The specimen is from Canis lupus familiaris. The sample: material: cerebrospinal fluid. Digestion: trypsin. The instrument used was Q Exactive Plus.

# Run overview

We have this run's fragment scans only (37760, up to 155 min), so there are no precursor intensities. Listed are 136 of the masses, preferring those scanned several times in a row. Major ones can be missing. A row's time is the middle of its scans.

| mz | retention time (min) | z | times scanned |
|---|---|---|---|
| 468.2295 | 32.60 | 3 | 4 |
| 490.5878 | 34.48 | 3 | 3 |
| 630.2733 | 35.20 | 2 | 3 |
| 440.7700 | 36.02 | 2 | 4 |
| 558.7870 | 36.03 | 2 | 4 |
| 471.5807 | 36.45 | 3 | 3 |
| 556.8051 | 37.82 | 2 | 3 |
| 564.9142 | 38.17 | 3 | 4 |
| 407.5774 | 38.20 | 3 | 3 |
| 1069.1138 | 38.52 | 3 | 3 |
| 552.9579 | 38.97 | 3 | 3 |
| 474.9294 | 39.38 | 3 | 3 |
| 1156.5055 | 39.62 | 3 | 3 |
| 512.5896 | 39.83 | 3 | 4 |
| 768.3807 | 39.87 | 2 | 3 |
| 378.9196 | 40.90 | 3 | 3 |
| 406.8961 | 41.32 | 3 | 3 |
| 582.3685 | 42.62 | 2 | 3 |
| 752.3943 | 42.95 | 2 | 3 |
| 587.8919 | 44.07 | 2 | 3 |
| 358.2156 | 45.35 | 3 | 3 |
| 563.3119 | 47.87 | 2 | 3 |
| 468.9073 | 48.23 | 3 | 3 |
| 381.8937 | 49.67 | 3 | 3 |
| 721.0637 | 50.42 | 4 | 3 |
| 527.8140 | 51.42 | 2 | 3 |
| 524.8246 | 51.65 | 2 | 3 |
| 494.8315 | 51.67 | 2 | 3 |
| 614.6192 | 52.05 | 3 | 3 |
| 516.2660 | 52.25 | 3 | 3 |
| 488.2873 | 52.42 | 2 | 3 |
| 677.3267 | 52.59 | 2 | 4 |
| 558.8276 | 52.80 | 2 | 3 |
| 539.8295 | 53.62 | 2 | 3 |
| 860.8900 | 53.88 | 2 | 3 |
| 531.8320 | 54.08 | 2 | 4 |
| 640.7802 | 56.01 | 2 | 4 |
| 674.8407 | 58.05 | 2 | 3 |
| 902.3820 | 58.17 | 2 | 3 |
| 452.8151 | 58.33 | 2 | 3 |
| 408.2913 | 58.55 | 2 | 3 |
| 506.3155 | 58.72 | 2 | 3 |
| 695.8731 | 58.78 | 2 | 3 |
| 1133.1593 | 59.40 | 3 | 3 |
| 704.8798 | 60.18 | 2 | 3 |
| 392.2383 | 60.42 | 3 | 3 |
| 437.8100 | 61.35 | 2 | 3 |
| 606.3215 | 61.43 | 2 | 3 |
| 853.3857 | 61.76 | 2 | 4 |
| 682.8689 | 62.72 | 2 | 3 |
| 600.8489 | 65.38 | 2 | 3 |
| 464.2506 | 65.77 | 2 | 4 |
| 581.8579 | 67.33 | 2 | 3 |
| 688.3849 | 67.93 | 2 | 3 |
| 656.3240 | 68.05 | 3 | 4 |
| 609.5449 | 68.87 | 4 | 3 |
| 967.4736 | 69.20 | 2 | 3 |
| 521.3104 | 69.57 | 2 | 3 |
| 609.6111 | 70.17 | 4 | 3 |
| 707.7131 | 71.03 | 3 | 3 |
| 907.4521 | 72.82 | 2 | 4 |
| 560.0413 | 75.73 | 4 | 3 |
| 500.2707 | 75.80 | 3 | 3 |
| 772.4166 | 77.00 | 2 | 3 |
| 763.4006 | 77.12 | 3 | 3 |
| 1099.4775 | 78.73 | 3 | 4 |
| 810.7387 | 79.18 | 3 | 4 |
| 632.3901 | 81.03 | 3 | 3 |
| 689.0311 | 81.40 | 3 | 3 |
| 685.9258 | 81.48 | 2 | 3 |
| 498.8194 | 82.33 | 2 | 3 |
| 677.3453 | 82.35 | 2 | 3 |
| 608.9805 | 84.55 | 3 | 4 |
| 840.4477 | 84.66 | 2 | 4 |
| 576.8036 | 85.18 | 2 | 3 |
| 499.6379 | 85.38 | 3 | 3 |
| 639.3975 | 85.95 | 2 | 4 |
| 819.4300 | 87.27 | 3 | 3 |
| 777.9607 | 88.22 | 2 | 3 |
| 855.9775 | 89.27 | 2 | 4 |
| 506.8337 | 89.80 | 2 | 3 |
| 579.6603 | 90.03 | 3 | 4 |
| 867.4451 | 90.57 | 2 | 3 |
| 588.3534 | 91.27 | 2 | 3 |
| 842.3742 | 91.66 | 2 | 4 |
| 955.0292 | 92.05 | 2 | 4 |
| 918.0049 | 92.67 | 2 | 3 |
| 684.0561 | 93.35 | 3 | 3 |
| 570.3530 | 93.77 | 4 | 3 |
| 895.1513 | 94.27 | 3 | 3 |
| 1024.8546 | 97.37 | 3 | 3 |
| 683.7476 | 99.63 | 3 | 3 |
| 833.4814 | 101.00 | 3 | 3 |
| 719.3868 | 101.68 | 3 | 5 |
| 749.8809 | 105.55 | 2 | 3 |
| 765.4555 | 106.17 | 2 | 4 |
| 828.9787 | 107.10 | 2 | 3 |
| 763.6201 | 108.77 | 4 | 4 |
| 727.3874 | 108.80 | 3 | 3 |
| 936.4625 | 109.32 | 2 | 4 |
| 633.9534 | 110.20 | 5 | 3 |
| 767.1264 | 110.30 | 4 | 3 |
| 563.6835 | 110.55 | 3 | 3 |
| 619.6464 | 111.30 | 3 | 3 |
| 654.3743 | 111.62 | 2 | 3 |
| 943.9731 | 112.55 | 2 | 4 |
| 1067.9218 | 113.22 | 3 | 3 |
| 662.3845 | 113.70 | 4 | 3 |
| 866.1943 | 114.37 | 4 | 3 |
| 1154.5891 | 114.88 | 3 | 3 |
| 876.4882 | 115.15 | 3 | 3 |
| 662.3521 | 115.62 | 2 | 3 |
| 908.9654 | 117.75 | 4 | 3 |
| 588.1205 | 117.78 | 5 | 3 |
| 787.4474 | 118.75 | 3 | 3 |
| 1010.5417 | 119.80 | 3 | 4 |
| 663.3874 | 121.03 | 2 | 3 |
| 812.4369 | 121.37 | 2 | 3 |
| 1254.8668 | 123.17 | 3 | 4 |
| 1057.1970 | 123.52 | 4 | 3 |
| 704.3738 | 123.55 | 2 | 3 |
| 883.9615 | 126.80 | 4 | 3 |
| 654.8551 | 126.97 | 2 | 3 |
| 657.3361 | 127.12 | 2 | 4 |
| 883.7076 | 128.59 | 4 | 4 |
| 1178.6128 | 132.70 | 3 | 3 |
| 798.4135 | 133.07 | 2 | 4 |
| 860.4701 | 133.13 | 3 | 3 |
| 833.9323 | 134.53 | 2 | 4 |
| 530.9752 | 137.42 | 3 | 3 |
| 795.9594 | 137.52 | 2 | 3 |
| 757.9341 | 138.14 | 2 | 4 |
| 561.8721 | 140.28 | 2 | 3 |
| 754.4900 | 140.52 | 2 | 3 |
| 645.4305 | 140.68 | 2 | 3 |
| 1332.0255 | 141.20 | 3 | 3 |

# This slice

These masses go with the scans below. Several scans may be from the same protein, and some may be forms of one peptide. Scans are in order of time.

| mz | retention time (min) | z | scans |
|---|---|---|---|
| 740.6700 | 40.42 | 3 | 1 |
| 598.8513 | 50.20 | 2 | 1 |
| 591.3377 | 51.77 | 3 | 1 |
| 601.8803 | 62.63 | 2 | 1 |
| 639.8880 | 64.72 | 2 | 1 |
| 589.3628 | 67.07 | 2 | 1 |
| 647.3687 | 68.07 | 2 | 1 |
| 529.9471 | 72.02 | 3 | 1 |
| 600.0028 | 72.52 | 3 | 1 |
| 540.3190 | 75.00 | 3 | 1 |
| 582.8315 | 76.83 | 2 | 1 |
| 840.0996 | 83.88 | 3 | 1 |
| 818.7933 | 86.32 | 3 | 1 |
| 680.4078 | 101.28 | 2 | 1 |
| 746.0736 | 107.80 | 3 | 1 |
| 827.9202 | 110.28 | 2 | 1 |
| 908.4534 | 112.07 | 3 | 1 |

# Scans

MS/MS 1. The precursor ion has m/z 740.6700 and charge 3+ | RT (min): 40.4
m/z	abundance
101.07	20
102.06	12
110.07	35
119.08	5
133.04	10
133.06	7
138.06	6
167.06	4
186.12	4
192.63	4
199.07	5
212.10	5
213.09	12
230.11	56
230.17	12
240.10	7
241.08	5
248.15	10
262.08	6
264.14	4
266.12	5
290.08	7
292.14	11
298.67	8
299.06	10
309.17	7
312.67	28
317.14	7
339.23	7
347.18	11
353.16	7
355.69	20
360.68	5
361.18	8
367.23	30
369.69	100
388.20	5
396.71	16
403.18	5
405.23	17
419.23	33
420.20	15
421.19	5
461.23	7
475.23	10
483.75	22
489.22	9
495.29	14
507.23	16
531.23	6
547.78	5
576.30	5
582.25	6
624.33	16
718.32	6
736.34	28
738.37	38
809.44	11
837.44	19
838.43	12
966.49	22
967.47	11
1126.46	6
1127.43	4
Sequence: [+229.1629]-HQENVEQTC[+57.0215]EPGHQSPN (secure, 99%)
From: Semaphorin-7A (SEMA7A, A0A8C0N792)
Annotated peaks:
m/z 369.69: b4++
m/z 230.11: y2
m/z 738.37: b4
m/z 110.07: Imm-H
m/z 419.23: b5++
m/z 367.23: b1
m/z 312.67: b3++
m/z 736.34: y7
m/z 483.75: b6++
m/z 966.49: b6
m/z 101.07: Imm-Q
m/z 837.44: b5
m/z 507.23: internal PGHQS
m/z 624.33: b3
m/z 420.20: internal PGHQ
m/z 495.29: b2
m/z 213.09: y2-NH3
m/z 230.17: cleaved tag
m/z 102.06: Imm-E
m/z 809.44: a5
m/z 292.14: internal PGH
m/z 248.15: b2++
m/z 475.23: b6-NH3++
m/z 133.04: Imm-C(cam)
m/z 361.18: b4-NH3++
m/z 353.16: internal HQS
m/z 290.08: internal C[+57.0215]E
m/z 317.14: y3
m/z 339.23: a1
m/z 133.06: y1
m/z 582.25: y5
m/z 1126.46: y10
m/z 262.08: internal TC[+57.0215]
m/z 718.32: y7-H2O
m/z 212.10: y2-H2O
m/z 266.12: internal HQ
m/z 360.68: b4-H2O++
m/z 547.78: b7++

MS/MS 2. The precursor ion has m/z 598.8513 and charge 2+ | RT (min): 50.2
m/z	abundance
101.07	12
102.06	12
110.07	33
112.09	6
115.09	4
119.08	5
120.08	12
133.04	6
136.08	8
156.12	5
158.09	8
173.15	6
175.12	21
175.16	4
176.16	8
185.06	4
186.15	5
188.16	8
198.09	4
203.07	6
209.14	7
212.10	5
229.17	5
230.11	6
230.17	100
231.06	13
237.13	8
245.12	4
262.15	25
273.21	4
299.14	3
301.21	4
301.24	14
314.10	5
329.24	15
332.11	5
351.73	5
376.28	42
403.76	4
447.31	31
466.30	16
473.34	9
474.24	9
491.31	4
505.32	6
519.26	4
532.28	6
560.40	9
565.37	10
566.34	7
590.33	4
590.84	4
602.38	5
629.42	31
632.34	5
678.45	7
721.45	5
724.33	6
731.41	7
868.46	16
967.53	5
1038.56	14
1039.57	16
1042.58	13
Sequence: [+229.1629]-VHVLQESR (secure, 99%)
From: Sulfhydryl oxidase (QSOX1, A0A8C0PUZ8)
Annotated peaks:
m/z 230.17: cleaved tag
m/z 110.07: Imm-H
m/z 262.15: y2
m/z 175.12: y1
m/z 868.46: y7
m/z 466.30: b2
m/z 329.24: b1
m/z 301.24: a1
m/z 102.06: Imm-E
m/z 101.07: Imm-Q
m/z 565.37: b3
m/z 158.09: y1-NH3
m/z 678.45: b4
m/z 731.41: y6
m/z 112.09: Imm-R-NH3
m/z 632.34: y5
m/z 403.76: b5++
m/z 245.12: y2-NH3
m/z 519.26: y4

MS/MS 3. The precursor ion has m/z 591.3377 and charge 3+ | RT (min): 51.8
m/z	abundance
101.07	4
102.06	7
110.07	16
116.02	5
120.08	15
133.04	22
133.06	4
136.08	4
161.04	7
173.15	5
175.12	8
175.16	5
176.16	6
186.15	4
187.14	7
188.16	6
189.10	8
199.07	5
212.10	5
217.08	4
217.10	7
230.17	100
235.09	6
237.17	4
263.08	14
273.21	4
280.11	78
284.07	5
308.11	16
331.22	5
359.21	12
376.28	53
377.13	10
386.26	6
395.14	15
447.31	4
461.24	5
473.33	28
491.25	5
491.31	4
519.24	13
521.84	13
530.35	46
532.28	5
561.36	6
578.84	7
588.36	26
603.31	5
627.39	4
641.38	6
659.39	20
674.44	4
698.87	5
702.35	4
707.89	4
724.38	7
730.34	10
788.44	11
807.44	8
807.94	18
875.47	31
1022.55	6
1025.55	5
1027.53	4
Sequence: [+229.1629]-EC[+57.0215]PNPK[+229.1629]PDK[+229.1629] (secure, 98%)
From: Semaphorin-7A (SEMA7A, A0A8C0N792)
Annotated peaks:
m/z 230.17: cleaved tag
m/z 376.28: y1
m/z 588.36: y3
m/z 133.04: Imm-C(cam)
m/z 521.84: y5++
m/z 519.24: b2
m/z 359.21: b1
m/z 730.34: b4
m/z 102.06: Imm-E
m/z 331.22: a1
m/z 698.87: b8++
m/z 491.25: a2
m/z 627.39: y7++

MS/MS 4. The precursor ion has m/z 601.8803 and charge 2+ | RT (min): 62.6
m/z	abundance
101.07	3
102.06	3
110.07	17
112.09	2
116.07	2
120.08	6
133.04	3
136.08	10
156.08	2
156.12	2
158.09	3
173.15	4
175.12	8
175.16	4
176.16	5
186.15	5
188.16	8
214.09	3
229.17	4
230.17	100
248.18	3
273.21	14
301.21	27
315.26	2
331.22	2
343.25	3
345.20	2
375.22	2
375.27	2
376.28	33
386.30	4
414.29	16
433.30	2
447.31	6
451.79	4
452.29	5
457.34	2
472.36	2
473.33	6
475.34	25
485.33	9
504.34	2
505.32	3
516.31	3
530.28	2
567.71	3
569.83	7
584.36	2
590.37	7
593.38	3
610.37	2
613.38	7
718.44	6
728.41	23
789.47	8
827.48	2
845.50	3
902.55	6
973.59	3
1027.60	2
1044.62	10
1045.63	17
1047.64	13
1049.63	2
Sequence: [+229.1629]-ALAQDVK[+229.1629] (secure, 99%)
From: Sulfhydryl oxidase (QSOX1, A0A8C0PUZ8)
Annotated peaks:
m/z 230.17: cleaved tag
m/z 376.28: y1
m/z 301.21: b1
m/z 475.34: y2
m/z 728.41: b5
m/z 414.29: b2
m/z 273.21: a1
m/z 485.33: b3
m/z 789.47: y5
m/z 613.38: b4
m/z 590.37: y3
m/z 902.55: y6
m/z 718.44: y4
m/z 101.07: Imm-Q
m/z 827.48: b6
m/z 457.34: a3

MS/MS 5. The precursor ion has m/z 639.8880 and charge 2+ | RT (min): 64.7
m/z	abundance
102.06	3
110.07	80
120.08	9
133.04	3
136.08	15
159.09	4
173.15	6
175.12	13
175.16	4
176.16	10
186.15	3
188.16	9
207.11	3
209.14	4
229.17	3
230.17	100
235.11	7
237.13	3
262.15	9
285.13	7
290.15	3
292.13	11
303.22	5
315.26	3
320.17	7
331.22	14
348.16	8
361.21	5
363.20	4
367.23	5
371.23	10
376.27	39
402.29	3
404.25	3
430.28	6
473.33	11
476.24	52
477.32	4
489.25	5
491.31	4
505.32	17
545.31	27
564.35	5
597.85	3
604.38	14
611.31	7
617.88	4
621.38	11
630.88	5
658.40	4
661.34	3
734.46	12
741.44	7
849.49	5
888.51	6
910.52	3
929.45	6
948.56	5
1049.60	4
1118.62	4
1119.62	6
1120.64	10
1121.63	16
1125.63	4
Sequence: [+229.1629]-TVDIGSTK[+229.1629] (secure, 99%)
From: Semaphorin-7A (SEMA7A, A0A8C0N792)
Annotated peaks:
m/z 230.17: cleaved tag
m/z 376.27: y1
m/z 545.31: b3
m/z 331.22: b1
m/z 734.46: y5
m/z 621.38: y4
m/z 430.28: b2
m/z 630.88: parent-H2O++
m/z 849.49: y6
m/z 564.35: y3
m/z 948.56: y7
m/z 303.22: a1
m/z 477.32: y2
m/z 658.40: b4
m/z 402.29: a2

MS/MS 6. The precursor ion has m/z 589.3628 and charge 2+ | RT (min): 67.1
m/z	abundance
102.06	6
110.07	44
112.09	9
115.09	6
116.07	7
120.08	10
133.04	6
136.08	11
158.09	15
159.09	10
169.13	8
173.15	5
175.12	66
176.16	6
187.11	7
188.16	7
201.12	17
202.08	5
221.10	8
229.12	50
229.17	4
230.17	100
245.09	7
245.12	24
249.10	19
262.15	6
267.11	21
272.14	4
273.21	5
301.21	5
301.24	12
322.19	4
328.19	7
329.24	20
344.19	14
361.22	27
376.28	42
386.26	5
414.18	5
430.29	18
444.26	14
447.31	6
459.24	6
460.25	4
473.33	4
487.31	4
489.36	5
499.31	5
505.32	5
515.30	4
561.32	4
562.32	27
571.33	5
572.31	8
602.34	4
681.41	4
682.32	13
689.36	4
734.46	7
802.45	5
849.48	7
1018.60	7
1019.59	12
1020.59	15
Sequence: [+229.1629]-VDASSLK[+229.1629] (secure, 98%)
From: Decorin (DCN, Q29393)
Annotated peaks:
m/z 230.17: cleaved tag
m/z 376.28: y1
m/z 329.24: b1
m/z 444.26: b2
m/z 301.24: a1
m/z 849.48: y6
m/z 734.46: y5
m/z 802.45: b6
m/z 489.36: y2
m/z 689.36: b5
m/z 487.31: a3
m/z 602.34: b4
m/z 515.30: b3

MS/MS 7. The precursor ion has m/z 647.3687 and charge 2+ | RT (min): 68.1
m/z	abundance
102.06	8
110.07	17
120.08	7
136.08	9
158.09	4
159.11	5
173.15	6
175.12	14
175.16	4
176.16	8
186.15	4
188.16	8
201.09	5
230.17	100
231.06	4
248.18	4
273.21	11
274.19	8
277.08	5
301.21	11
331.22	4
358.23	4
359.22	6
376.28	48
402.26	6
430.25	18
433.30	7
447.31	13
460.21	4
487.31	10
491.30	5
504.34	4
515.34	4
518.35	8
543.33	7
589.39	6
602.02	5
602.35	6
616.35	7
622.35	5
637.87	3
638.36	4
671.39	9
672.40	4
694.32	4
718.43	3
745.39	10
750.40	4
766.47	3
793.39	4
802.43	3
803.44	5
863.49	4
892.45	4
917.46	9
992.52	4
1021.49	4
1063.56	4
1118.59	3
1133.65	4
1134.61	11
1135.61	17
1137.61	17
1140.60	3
Sequence: [+229.1629]-AELQMDK[+229.1629] selected as M+1 (secure, 99%)
From: Sulfhydryl oxidase (QSOX1, A0A8C0PUZ8)
Annotated peaks:
m/z 230.17: cleaved tag
m/z 376.28: y1
m/z 430.25: b2
m/z 273.21: a1
m/z 301.21: b1
m/z 671.39: b4
m/z 917.46: b6
m/z 102.06: Imm-E
m/z 543.33: b3
m/z 402.26: a2
m/z 622.35: y3
m/z 491.30: y2
m/z 750.40: y4
m/z 863.49: y5
m/z 992.52: y6
m/z 638.36: parent-NH3++
m/z 515.34: a3
m/z 637.87: parent-H2O++
m/z 802.43: b5

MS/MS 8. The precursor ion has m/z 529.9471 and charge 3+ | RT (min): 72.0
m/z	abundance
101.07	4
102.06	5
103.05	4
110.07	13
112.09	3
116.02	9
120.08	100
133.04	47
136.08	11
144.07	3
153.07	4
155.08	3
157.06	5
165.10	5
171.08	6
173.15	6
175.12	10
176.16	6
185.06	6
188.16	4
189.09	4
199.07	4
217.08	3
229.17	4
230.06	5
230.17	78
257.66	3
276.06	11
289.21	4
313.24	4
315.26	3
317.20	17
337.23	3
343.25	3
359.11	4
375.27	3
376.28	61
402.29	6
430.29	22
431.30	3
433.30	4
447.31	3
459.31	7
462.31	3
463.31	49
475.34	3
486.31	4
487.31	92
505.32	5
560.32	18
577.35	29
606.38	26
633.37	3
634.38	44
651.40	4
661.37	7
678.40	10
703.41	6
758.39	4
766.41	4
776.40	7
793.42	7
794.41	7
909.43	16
Sequence: no confident match

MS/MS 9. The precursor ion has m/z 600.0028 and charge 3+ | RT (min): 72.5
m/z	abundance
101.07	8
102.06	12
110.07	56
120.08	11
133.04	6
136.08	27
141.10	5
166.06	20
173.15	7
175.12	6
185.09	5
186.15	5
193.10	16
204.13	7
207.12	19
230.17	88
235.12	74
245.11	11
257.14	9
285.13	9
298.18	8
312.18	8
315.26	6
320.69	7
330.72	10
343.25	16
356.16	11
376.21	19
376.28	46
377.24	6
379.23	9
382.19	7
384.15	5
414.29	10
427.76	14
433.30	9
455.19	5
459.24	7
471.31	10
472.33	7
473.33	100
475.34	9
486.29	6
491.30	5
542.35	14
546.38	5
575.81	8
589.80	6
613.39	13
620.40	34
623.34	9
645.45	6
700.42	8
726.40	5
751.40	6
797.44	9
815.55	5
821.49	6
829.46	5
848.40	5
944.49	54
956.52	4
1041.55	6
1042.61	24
Sequence: [+229.1629]-LAGAASEDPHFPK[+229.1629] (secure, 99%)
From: Sulfhydryl oxidase (QSOX1, A0A8C0PUZ8)
Annotated peaks:
m/z 473.33: y2
m/z 230.17: cleaved tag
m/z 235.12: internal PH
m/z 110.07: Imm-H
m/z 944.49: b8
m/z 376.28: y1
m/z 620.40: y3
m/z 207.12: internal PH-CO
m/z 343.25: b1
m/z 427.76: y5++
m/z 542.35: b4
m/z 613.39: b5
m/z 102.06: Imm-E
m/z 120.08: Imm-F
m/z 414.29: b2
m/z 471.31: b3
m/z 285.13: internal HF
m/z 257.14: internal HF-CO
m/z 379.23: y4++
m/z 700.42: b6
m/z 382.19: internal PHF
m/z 315.26: a1
m/z 589.80: b10++
m/z 1041.55: b9
m/z 829.46: b7

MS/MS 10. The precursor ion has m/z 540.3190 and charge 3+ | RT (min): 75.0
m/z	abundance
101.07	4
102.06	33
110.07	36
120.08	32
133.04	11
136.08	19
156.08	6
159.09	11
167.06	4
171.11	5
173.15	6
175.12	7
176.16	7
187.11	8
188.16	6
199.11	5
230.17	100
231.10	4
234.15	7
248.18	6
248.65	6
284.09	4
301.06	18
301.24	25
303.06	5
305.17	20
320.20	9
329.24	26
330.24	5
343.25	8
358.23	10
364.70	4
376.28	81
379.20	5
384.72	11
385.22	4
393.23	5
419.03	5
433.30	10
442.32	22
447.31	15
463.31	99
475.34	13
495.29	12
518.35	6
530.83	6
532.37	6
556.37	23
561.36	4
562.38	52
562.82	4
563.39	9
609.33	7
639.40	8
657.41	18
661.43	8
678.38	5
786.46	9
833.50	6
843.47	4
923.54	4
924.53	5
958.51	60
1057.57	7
Sequence: [+229.1629]-VLNTEGDVVSK[+229.1629] (secure, 99%)
From: Sulfhydryl oxidase (QSOX1, A0A8C0PUZ8)
Annotated peaks:
m/z 230.17: cleaved tag
m/z 463.31: y2
m/z 376.28: y1
m/z 958.51: b7
m/z 562.38: y3
m/z 102.06: Imm-E
m/z 329.24: b1
m/z 301.24: a1
m/z 556.37: b3
m/z 442.32: b2
m/z 657.41: b4
m/z 786.46: b5
m/z 639.40: b4-H2O
m/z 187.11: internal VS
m/z 1057.57: b8
m/z 833.50: y6
m/z 843.47: b6
m/z 231.10: internal TE

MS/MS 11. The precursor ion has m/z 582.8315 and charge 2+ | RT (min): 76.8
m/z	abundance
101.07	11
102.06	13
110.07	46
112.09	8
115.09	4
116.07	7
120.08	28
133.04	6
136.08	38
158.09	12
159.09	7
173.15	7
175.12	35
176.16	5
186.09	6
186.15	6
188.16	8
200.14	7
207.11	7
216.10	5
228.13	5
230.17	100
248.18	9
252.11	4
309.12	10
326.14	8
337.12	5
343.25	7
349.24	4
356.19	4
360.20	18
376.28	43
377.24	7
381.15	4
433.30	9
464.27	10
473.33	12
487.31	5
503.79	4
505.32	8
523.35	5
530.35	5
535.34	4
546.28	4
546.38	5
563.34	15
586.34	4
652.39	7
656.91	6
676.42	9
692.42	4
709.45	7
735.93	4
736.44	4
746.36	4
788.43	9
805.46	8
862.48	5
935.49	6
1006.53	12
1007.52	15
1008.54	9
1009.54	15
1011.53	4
Sequence: [+229.1629]-FSVLEGQR (secure, 99%)
From: Sulfhydryl oxidase (QSOX1, A0A8C0PUZ8)
Annotated peaks:
m/z 230.17: cleaved tag
m/z 175.12: y1
m/z 120.08: Imm-F
m/z 360.20: y3
m/z 563.34: b3
m/z 102.06: Imm-E
m/z 158.09: y1-NH3
m/z 101.07: Imm-Q
m/z 464.27: b2
m/z 676.42: b4
m/z 788.43: y7
m/z 805.46: b5
m/z 112.09: Imm-R-NH3
m/z 377.24: b1
m/z 862.48: b6
m/z 535.34: a3
m/z 349.24: a1

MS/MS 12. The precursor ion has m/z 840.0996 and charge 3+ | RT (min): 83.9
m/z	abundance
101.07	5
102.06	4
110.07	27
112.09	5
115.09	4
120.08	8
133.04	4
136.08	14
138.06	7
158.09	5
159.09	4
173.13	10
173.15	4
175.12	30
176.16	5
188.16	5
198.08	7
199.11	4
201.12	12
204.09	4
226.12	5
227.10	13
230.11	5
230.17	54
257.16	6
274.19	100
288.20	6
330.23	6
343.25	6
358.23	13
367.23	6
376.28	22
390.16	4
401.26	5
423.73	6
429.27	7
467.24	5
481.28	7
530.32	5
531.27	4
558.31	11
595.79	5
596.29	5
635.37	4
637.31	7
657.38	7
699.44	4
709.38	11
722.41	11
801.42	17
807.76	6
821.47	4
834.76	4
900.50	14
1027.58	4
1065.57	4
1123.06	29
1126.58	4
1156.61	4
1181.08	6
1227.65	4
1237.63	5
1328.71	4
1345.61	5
Sequence: [+229.1629]-HNLDHSQETAEAQEVLQAIR (secure, 99%)
From: Sulfhydryl oxidase (QSOX1, A0A8C0PUZ8)
Annotated peaks:
m/z 230.17: cleaved tag
m/z 175.12: y1
m/z 110.07: Imm-H
m/z 709.38: b4
m/z 637.31: b9-H2O++
m/z 423.73: b5++
m/z 367.23: b1
m/z 288.20: y2
m/z 158.09: y1-NH3
m/z 467.24: b6++
m/z 596.29: b8++ isotope
m/z 112.09: Imm-R-NH3
m/z 595.79: b8++
m/z 101.07: Imm-Q
m/z 699.44: y6
m/z 1227.65: y11
m/z 1027.58: y9
m/z 102.06: Imm-E
m/z 531.27: b7++
m/z 1328.71: y12

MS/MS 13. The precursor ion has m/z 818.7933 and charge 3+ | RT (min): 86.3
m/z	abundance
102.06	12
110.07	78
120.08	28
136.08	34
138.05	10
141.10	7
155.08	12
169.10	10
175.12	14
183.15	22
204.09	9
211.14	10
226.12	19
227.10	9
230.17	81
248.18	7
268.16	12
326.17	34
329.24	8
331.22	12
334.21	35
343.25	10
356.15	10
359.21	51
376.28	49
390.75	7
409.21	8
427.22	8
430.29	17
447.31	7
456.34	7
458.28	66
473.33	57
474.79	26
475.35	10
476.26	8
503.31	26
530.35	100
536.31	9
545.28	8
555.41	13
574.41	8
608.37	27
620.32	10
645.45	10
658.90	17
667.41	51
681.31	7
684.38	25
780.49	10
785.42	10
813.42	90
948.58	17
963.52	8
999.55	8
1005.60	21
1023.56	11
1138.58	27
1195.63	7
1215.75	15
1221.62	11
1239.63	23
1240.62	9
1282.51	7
Sequence: [+229.1629]-EVPEEPIDTPLGPALHGPK[+229.1629] (secure, 99%)
From: Proline-rich transmembrane protein 3/4 domain-containing protein (A0A8C0TKE0)
Annotated peaks:
m/z 530.35: y3
m/z 813.42: b5
m/z 230.17: cleaved tag
m/z 110.07: Imm-H
m/z 458.28: b2
m/z 473.33: y2
m/z 667.41: y4
m/z 359.21: b1
m/z 376.28: y1
m/z 334.21: y4++
m/z 326.17: internal VPE
m/z 608.37: y10++
m/z 1138.58: b8
m/z 474.79: y7++
m/z 503.31: y8++
m/z 684.38: b4
m/z 1239.63: b9
m/z 183.15: internal PI-CO
m/z 1005.60: y8
m/z 226.12: internal GPA
m/z 658.90: y11++
m/z 430.29: a2
m/z 948.58: y7
m/z 1215.75: y10
m/z 155.08: internal GP
m/z 102.06: Imm-E
m/z 331.22: a1
m/z 268.16: internal PLG
m/z 1023.56: b7
m/z 1221.62: b9-H2O
m/z 785.42: a5
m/z 169.10: internal PA
m/z 780.49: y5
m/z 211.14: internal PI
m/z 356.15: internal PEE
m/z 227.10: internal PE
m/z 427.22: internal PIDT
m/z 476.26: internal PALHG
m/z 390.75: y5++
m/z 141.10: internal PA-CO
m/z 681.31: internal PEEPID

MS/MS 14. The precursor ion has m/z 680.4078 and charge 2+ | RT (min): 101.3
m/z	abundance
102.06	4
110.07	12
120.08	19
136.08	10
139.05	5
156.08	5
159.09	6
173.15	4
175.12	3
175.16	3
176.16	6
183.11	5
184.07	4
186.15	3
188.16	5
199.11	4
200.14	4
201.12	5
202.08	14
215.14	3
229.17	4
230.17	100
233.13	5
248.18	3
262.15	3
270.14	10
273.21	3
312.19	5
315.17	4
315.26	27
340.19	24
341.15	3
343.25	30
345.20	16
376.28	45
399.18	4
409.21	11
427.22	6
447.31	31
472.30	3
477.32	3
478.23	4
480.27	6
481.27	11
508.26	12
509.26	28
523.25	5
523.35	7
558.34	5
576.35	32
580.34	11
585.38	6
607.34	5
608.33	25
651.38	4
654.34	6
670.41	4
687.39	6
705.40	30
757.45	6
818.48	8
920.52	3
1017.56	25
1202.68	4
Sequence: [+229.1629]-IPYSFFK[+229.1629] (secure, 99%)
From: Sulfhydryl oxidase (QSOX1, A0A8C0PUZ8)
Annotated peaks:
m/z 230.17: cleaved tag
m/z 376.28: y1
m/z 343.25: b1
m/z 315.26: a1
m/z 1017.56: y6
m/z 120.08: Imm-F
m/z 136.08: Imm-Y
m/z 523.35: y2
m/z 757.45: y4
m/z 670.41: y3
m/z 920.52: y5

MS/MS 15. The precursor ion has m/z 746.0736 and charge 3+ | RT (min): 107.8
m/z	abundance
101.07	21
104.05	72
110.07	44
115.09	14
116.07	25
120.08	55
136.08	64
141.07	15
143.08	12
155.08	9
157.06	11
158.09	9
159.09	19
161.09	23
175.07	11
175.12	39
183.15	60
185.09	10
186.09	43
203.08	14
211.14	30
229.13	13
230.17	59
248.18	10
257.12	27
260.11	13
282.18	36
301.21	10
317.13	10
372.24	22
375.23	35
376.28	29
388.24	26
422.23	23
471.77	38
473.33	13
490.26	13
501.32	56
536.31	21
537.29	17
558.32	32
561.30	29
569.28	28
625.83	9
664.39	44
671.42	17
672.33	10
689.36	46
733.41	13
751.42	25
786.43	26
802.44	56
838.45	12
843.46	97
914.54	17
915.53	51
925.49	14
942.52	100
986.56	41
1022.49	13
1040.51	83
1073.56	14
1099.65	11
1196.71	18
Sequence: [+229.1629]-SALYSSSDPLALLQADTVR (secure, 99%)
From: Sulfhydryl oxidase (QSOX1, A0A8C0PUZ8)
Annotated peaks:
m/z 1040.51: b8
m/z 136.08: Imm-Y
m/z 230.17: cleaved tag
m/z 501.32: b3
m/z 802.44: y7
m/z 915.53: y8
m/z 689.36: y6
m/z 664.39: b4
m/z 986.56: y9
m/z 175.12: y1
m/z 282.18: internal PLA
m/z 375.23: y3
m/z 561.30: y5
m/z 388.24: b2
m/z 751.42: b5
m/z 101.07: Imm-Q
m/z 1196.71: y11
m/z 1022.49: b8-H2O
m/z 473.33: a3
m/z 490.26: y4
m/z 733.41: b5-H2O
m/z 838.45: b6
m/z 1099.65: y10
m/z 672.33: y6-NH3
m/z 158.09: y1-NH3

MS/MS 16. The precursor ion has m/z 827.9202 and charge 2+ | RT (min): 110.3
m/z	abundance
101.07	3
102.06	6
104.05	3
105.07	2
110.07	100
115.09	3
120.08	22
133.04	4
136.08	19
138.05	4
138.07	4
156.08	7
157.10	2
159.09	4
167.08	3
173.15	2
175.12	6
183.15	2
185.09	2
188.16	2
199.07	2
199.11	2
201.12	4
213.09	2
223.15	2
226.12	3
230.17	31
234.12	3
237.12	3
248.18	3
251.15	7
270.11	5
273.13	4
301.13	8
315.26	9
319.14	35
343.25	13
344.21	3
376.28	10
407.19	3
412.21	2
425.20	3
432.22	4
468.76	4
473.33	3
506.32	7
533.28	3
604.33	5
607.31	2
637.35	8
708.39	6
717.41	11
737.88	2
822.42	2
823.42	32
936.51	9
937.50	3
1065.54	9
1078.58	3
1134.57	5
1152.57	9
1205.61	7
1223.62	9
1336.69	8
Sequence: [+229.1629]-IYMADLESALHY (secure, 99%)
From: Sulfhydryl oxidase (QSOX1, A0A8C0PUZ8)
Annotated peaks:
m/z 110.07: Imm-H
m/z 319.14: y2
m/z 823.42: b5
m/z 230.17: cleaved tag
m/z 136.08: Imm-Y
m/z 343.25: b1
m/z 936.51: b6
m/z 315.26: a1
m/z 1152.57: b8
m/z 1223.62: b9
m/z 1065.54: b7
m/z 1336.69: b10
m/z 301.13: y2-H2O
m/z 637.35: b3
m/z 251.15: internal LH
m/z 506.32: b2
m/z 1205.61: b9-H2O
m/z 102.06: Imm-E
m/z 708.39: b4
m/z 1134.57: b8-H2O
m/z 432.22: y3
m/z 104.05: Imm-M
m/z 223.15: internal LH-CO

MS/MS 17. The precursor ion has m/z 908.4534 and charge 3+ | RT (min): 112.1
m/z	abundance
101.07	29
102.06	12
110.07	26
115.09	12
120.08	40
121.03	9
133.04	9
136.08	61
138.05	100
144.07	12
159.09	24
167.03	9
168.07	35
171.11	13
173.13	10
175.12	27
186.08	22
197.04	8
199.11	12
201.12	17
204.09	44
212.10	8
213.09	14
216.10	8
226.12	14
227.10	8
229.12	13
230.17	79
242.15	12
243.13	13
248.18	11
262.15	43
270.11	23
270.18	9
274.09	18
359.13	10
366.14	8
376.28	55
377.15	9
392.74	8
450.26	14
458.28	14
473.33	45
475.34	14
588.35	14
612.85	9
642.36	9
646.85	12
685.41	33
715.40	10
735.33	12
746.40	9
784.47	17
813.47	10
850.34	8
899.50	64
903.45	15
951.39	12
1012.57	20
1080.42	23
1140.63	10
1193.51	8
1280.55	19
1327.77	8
Sequence: no peptide assigned

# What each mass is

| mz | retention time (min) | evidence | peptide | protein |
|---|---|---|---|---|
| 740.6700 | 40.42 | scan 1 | [+229.1629]-HQENVEQTC[+57.0215]EPGHQSPN | SEMA7A |
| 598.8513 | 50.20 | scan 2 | [+229.1629]-VHVLQESR | QSOX1 |
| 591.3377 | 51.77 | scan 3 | [+229.1629]-EC[+57.0215]PNPK[+229.1629]PDK[+229.1629] | SEMA7A |
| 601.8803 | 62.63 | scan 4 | [+229.1629]-ALAQDVK[+229.1629] | QSOX1 |
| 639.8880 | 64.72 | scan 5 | [+229.1629]-TVDIGSTK[+229.1629] | SEMA7A |
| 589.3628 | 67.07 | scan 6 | [+229.1629]-VDASSLK[+229.1629] | DCN |
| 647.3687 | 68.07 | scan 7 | [+229.1629]-AELQMDK[+229.1629] selected as M+1 | QSOX1 |
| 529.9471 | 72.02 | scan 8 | no label | - |
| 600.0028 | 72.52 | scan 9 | [+229.1629]-LAGAASEDPHFPK[+229.1629] | QSOX1 |
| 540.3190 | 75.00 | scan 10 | [+229.1629]-VLNTEGDVVSK[+229.1629] | QSOX1 |
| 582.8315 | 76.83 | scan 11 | [+229.1629]-FSVLEGQR | QSOX1 |
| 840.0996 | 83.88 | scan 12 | [+229.1629]-HNLDHSQETAEAQEVLQAIR | QSOX1 |
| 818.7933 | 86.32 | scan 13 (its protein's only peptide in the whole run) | [+229.1629]-EVPEEPIDTPLGPALHGPK[+229.1629] | Proline-rich transmembrane protein 3/4 domain-containing protein (A0A8C0TKE0) (rests on one peptide) |
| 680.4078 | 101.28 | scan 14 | [+229.1629]-IPYSFFK[+229.1629] | QSOX1 |
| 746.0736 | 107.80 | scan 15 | [+229.1629]-SALYSSSDPLALLQADTVR | QSOX1 |
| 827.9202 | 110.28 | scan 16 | [+229.1629]-IYMADLESALHY | QSOX1 |
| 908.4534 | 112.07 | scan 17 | no label | - |

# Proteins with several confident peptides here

- Scans 1, 3 and 5: 3 peptides of Semaphorin-7A (SEMA7A, A0A8C0N792). These scans cover residues 108-115, 540-548 and 579-595 of its 666 residues.
- Scans 2, 4, 7, 9, 10, 11, 12, 14, 15 and 16: 10 peptides of Sulfhydryl oxidase (QSOX1, A0A8C0PUZ8). These scans cover residues 31-49, 80-86, 216-226, 247-254, 297-308, 317-324, 364-370, 419-438, 486-498 and 619-625 of its 740 residues.